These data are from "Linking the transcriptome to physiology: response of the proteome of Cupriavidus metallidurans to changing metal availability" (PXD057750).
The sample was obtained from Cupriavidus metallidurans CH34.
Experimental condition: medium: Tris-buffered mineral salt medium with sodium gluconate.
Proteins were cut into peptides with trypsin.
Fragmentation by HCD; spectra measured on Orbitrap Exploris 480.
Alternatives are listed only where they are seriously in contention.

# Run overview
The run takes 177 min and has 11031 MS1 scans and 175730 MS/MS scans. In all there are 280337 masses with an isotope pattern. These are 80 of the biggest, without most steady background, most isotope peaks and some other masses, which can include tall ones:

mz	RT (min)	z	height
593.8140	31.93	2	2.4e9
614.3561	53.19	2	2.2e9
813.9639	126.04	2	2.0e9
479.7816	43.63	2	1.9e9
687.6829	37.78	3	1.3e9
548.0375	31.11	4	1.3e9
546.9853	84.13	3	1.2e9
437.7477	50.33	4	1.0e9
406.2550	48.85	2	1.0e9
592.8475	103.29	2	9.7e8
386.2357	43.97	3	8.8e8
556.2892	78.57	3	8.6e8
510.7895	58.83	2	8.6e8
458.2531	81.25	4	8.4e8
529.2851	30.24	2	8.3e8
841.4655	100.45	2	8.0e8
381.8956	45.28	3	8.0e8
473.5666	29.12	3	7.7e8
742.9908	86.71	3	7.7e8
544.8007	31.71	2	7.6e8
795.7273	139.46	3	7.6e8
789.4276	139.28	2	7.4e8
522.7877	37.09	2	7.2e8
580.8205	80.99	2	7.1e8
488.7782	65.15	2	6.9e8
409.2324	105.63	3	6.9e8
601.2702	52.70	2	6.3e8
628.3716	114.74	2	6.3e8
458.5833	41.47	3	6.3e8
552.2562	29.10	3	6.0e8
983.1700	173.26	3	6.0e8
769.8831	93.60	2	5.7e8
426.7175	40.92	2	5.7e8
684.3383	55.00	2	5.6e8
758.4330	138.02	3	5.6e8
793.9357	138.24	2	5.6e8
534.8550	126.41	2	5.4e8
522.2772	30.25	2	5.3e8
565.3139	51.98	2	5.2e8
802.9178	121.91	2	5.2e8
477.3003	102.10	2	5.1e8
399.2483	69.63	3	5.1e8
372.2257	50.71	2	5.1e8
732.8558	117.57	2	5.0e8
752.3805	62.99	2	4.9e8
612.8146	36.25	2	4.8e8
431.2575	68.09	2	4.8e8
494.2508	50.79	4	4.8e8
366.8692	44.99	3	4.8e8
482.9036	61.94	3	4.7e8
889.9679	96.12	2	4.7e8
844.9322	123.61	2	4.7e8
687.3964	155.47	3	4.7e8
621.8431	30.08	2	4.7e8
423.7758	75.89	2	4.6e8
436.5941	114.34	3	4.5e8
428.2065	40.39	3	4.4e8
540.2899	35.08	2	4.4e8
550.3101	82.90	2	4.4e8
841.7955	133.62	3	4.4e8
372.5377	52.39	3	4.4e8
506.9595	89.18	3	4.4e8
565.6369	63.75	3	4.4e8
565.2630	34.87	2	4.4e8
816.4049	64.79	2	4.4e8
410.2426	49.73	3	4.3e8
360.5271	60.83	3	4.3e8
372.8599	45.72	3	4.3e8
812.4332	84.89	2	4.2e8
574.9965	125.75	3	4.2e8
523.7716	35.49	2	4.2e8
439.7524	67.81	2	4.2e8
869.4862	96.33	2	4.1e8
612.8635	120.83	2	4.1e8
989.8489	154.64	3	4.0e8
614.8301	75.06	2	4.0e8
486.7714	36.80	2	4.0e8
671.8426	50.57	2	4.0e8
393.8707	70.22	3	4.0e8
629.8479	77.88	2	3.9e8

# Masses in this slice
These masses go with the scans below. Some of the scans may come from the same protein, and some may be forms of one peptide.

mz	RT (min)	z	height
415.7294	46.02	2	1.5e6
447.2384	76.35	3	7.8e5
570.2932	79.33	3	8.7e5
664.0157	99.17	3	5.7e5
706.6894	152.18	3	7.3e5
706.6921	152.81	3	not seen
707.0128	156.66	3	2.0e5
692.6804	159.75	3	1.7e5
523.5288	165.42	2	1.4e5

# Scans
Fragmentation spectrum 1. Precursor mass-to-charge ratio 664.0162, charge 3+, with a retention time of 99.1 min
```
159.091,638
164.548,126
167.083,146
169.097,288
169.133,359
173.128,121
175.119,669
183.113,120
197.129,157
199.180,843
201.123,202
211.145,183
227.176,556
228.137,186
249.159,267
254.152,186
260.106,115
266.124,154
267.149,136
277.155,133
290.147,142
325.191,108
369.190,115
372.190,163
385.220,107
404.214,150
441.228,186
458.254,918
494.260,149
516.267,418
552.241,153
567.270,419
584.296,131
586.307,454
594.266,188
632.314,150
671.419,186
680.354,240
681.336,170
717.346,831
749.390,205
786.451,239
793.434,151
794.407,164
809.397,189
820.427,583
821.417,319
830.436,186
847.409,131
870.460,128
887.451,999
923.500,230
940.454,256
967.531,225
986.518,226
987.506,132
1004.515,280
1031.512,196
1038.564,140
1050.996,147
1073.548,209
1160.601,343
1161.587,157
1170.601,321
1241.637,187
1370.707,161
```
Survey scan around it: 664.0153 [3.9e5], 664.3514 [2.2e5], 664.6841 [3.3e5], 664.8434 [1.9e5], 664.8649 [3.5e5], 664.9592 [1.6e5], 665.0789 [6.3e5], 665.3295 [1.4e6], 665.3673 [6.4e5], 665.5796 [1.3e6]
First choice: LLDAAHQAPSVGLMQPWR, high, 99%
From: Cob(II)yrinic acid a,c-diamide reductase (BluB-like) (Rmet_2213, Q1LL84)
Explained peaks: Imm-W = 159.091; internal-AP = 169.097; y1 = 175.119; a2 = 199.180; b2 = 227.176; internal-MQ = 260.106; internal-HQ = 266.124; y3-17 = 441.228; y3 = 458.254; y4 = 586.307; y5 = 717.346; b7 = 749.390; b8 = 820.427; y6 = 830.436; y7 = 887.451; y8 = 986.518; b10 = 1004.515; y9 = 1073.548; b12 = 1160.601; y10 = 1170.601; y11 = 1241.637

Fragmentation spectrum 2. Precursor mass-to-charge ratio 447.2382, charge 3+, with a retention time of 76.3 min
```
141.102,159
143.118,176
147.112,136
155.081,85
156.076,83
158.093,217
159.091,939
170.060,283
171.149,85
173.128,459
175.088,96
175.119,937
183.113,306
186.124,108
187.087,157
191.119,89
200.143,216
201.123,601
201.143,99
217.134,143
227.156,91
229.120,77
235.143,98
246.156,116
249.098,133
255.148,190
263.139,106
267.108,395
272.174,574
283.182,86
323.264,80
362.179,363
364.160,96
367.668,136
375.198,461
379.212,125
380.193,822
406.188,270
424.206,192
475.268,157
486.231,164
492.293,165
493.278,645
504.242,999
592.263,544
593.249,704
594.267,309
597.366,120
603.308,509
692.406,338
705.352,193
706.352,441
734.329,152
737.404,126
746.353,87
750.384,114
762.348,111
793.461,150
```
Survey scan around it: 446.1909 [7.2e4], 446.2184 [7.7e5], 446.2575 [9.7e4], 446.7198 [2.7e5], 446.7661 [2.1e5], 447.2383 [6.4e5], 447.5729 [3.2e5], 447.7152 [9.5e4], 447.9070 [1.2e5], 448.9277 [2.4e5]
First choice: EHLIPFVEAER, high, 99%
From: Cob(II)yrinic acid a,c-diamide reductase (BluB-like) (Rmet_2213, Q1LL84)
Explained peaks: y1-17 = 158.093; y1 = 175.119; b2-18 = 249.098; b2 = 267.108; b3-18 = 362.179; y3 = 375.198; b3 = 380.193; b4-18 = 475.268; y4-18 = 486.231; b4 = 493.278; y4 = 504.242; y5 = 603.308; b6 = 737.404; y6 = 750.384
Likely interfering peptide: VTVTIFGR, 2+, precursor 446.77. Ions: b2 = 201.123; y3 = 379.212; y4 = 492.293; y6 = 692.406; y7 = 793.461

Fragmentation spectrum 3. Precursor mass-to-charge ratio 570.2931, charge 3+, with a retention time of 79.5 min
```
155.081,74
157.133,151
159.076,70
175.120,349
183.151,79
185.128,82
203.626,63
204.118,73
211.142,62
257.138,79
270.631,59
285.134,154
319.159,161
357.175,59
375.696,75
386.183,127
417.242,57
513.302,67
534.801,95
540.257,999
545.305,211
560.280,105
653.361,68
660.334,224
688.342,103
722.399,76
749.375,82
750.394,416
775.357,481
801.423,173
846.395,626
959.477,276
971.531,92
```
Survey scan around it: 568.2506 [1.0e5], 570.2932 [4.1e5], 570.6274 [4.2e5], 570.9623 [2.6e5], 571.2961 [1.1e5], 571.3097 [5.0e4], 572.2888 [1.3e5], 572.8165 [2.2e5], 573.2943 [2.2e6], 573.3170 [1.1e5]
First choice: HFTPGPLLADDQLER, high, 99%
From: Cob(II)yrinic acid a,c-diamide reductase (BluB-like) (Rmet_2213, Q1LL84)
Explained peaks: internal-PG = 155.081; internal-LA-28 = 157.133; y1 = 175.120; internal-LA = 185.128; a2 = 257.138; b5(2+) = 270.631; b2 = 285.134; b6(2+) = 319.159; internal-DQL = 357.175; b7(2+) = 375.696; b3 = 386.183; y3 = 417.242; b5 = 540.257; y4 = 545.305; y5 = 660.334; a7 = 722.399; b7 = 750.394; y6 = 775.357; y7 = 846.395; y8 = 959.477

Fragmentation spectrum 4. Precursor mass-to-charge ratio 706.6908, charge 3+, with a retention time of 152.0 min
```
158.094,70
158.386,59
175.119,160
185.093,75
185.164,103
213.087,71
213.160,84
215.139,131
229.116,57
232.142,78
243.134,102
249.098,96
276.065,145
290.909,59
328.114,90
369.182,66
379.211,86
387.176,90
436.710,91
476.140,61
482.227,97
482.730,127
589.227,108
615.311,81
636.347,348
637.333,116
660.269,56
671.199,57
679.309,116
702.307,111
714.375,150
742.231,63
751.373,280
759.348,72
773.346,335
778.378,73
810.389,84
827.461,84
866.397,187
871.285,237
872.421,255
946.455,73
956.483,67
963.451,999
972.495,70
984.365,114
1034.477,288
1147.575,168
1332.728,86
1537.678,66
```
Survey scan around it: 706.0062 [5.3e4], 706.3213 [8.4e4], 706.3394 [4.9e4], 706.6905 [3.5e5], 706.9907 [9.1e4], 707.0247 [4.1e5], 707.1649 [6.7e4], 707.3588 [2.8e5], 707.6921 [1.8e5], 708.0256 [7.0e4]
First choice: DC[+57.0215]AELLAVVLAPDDGTVFGR, high, 99%
From: Cob(II)yrinic acid a,c-diamide reductase (BluB-like) (Rmet_2213, Q1LL84)
Explained peaks: y1-17 = 158.094; y1 = 175.119; internal-PD-28 = 185.093; internal-VL-28 = 185.164; internal-PD = 213.087; internal-VL = 213.160; internal-EL-28 = 215.139; y2 = 232.142; internal-EL = 243.134; b2 = 276.065; internal-PDD = 328.114; y3 = 379.211; b4 = 476.140; y9(2+) = 482.227; b5 = 589.227; y12-17(2+) = 615.311; y6 = 636.347; b6 = 702.307; y7 = 751.373; b7 = 773.346; y8 = 866.397; b8 = 872.421; y9 = 963.451; y10 = 1034.477; y11 = 1147.575

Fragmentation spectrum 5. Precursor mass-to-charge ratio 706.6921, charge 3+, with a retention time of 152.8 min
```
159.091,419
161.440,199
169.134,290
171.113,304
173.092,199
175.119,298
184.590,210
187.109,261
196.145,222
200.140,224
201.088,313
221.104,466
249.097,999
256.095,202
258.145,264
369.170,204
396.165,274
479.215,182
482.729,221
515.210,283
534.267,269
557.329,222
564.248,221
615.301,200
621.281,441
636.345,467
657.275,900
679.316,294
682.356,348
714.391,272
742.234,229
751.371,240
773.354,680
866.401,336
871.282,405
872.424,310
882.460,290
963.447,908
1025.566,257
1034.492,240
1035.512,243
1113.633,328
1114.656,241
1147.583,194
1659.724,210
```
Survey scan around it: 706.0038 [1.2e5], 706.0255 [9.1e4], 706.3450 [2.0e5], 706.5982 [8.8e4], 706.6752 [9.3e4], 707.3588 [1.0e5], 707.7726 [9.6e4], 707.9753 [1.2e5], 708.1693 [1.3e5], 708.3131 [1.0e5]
The same precursor as scan 4. The peaks in common include scan 4's b8, y1, y6, y7, y8, y9, y10 and y11.
First choice: DC[+57.0215]AELLAVVLAPDDGTVFGR, fairly high, 90%
From: Cob(II)yrinic acid a,c-diamide reductase (BluB-like) (Rmet_2213, Q1LL84)
Explained peaks: y1 = 175.119; internal-GTV = 258.145; y12-17(2+) = 615.301; y6 = 636.345; y7 = 751.371; b7 = 773.354; y8 = 866.401; b8 = 872.424; y9 = 963.447; y10 = 1034.492; y11 = 1147.583

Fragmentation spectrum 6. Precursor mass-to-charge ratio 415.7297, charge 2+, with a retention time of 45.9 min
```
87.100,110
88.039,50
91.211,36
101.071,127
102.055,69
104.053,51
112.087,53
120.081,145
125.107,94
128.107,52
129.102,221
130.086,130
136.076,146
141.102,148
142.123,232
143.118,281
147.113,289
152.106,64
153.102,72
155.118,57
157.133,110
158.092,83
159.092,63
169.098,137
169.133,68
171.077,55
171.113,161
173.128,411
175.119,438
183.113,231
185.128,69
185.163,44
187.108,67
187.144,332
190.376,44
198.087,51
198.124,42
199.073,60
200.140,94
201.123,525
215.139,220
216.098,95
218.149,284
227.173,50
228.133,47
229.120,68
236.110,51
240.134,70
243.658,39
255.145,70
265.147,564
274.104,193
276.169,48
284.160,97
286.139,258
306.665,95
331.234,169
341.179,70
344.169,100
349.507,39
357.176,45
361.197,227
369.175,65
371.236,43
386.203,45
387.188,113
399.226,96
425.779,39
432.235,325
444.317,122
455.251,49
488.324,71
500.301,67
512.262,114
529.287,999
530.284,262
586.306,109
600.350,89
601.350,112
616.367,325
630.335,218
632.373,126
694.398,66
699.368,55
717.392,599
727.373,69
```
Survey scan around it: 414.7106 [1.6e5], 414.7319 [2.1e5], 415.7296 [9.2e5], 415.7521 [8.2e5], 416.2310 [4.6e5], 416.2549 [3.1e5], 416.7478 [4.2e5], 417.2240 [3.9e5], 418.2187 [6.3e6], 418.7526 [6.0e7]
First choice: LSTPAWR, high, 99%
From: Cob(II)yrinic acid a,c-diamide reductase (BluB-like) (Rmet_2213, Q1LL84)
Explained peaks: Imm-R-17 = 112.087; y1-17 = 158.092; Imm-W = 159.092; a2 = 173.128; y1 = 175.119; b2-18 = 183.113; b2 = 201.123; y4(2+) = 265.147; b3-18 = 284.160; internal-STP = 286.139; y5-18(2+) = 306.665; y2-17 = 344.169; internal-STPA = 357.176; y2 = 361.197; b4 = 399.226; y3 = 432.235; y4-17 = 512.262; y4 = 529.287; y5 = 630.335

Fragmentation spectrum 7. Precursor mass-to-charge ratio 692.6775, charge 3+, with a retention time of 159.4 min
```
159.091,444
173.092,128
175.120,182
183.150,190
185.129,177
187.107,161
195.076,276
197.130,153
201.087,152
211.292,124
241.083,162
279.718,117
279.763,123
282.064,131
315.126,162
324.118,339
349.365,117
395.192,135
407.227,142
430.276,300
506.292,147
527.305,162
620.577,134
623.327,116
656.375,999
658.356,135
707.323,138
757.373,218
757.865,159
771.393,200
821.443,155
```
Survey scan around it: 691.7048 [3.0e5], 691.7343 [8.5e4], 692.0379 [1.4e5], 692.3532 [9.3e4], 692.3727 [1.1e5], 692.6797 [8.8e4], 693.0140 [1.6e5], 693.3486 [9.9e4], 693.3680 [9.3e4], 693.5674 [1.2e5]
First choice: AENLGLGWVSMFDPEALAR, fairly high, 90%
From: Cob(II)yrinic acid a,c-diamide reductase (BluB-like) (Rmet_2213, Q1LL84)
Explained peaks: Imm-W = 159.091; a2 = 173.092; y1 = 175.120; internal-AL = 185.129; internal-VS = 187.107; b2 = 201.087; b3 = 315.126; y4 = 430.276; y6 = 656.375; y7 = 771.393

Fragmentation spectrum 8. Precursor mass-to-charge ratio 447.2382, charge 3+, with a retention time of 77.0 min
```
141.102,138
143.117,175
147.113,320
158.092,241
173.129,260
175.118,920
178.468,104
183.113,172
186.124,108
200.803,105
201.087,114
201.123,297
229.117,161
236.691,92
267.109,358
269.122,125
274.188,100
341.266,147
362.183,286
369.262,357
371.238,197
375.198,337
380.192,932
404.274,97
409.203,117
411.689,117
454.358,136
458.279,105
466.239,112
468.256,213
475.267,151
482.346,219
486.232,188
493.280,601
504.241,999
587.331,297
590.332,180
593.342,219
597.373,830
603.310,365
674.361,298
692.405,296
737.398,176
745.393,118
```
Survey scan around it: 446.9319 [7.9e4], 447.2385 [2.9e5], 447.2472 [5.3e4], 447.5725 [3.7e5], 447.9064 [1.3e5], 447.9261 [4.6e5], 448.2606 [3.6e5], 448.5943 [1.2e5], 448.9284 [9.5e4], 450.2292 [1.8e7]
Same precursor as scan 2. Shared peaks include scan 2's b2, b3, b4, b6, y1, y3, y4 and y5.
First choice: EHLIPFVEAER, high, 99%
From: Cob(II)yrinic acid a,c-diamide reductase (BluB-like) (Rmet_2213, Q1LL84)
Explained peaks: y1-17 = 158.092; y1 = 175.118; internal-EA = 201.087; internal-VE-28 = 201.123; internal-VE = 229.117; b2 = 267.109; b3-18 = 362.183; y3 = 375.198; b3 = 380.192; b4-18 = 475.267; y4-18 = 486.232; b4 = 493.280; y4 = 504.241; b5 = 590.332; y5 = 603.310; b6 = 737.398

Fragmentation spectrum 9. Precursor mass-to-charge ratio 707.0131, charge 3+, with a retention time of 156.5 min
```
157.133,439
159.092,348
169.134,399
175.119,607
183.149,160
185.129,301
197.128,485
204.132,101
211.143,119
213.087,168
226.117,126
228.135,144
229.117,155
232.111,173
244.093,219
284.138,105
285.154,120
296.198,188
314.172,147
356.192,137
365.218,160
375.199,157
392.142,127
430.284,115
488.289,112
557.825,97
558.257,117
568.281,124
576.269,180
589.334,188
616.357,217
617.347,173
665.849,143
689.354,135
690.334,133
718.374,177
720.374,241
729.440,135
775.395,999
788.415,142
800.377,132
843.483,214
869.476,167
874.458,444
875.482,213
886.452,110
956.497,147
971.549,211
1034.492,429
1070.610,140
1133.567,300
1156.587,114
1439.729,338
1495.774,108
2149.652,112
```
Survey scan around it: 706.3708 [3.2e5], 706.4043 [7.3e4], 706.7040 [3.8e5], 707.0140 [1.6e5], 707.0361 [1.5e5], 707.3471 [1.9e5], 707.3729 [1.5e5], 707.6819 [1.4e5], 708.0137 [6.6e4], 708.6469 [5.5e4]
First choice: EMAWASAAC[+57.0215]AVQNLWLAAR, fairly high, 90%
From: Cob(II)yrinic acid a,c-diamide reductase (BluB-like) (Rmet_2213, Q1LL84)
Explained peaks: Imm-W = 159.092; y1 = 175.119; y5 = 616.357; y6 = 729.440; y7 = 843.483; y8 = 971.549; y9 = 1070.610
Likely interfering peptide: ALEFDIVPVVC[+57.0215]VGETLAER, 3+, precursor 706.37. Ions: b2 = 185.129; b3 = 314.172; y3 = 375.199; b5 = 576.269; y5 = 589.334; b6 = 689.354; y6 = 718.374; y7 = 775.395; b7 = 788.415; y8 = 874.458; y9 = 1034.492; y10 = 1133.567

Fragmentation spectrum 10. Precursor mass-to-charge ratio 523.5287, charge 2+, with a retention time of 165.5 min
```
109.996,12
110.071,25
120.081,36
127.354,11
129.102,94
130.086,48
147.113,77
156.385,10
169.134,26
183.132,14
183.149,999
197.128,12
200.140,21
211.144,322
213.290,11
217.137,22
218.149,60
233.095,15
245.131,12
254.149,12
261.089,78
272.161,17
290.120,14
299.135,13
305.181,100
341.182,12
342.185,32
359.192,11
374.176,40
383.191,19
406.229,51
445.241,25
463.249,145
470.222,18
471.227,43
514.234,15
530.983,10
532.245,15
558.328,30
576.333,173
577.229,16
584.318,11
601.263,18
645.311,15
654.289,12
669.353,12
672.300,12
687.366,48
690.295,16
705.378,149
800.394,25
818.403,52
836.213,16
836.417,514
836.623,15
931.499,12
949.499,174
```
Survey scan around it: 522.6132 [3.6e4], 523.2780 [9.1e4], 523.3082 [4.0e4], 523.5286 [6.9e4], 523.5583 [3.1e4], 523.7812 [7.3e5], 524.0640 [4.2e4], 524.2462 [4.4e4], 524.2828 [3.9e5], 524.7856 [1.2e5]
First choice: not identified

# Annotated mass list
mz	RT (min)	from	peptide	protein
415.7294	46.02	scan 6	LSTPAWR	Cob(II)yrinic acid a,c-diamide reductase (BluB-like) (Q1LL84)
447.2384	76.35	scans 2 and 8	EHLIPFVEAER	Cob(II)yrinic acid a,c-diamide reductase (BluB-like) (Q1LL84)
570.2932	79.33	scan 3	HFTPGPLLADDQLER	Cob(II)yrinic acid a,c-diamide reductase (BluB-like) (Q1LL84)
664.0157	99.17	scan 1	LLDAAHQAPSVGLMQPWR	Cob(II)yrinic acid a,c-diamide reductase (BluB-like) (Q1LL84)
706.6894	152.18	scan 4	DC[+57.0215]AELLAVVLAPDDGTVFGR	Cob(II)yrinic acid a,c-diamide reductase (BluB-like) (Q1LL84)
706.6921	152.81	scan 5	DC[+57.0215]AELLAVVLAPDDGTVFGR	Cob(II)yrinic acid a,c-diamide reductase (BluB-like) (Q1LL84)
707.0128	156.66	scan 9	EMAWASAAC[+57.0215]AVQNLWLAAR	Cob(II)yrinic acid a,c-diamide reductase (BluB-like) (Q1LL84)
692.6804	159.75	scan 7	AENLGLGWVSMFDPEALAR	Cob(II)yrinic acid a,c-diamide reductase (BluB-like) (Q1LL84)
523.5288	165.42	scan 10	unknown	-

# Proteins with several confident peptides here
- Scans 1, 2, 3, 4, 5, 6, 7, 8 and 9: 7 peptides of Cob(II)yrinic acid a,c-diamide reductase (BluB-like) (Rmet_2213, Q1LL84). These scans cover residues 26-58, 62-79, 103-122 and 128-165 of its 227 residues.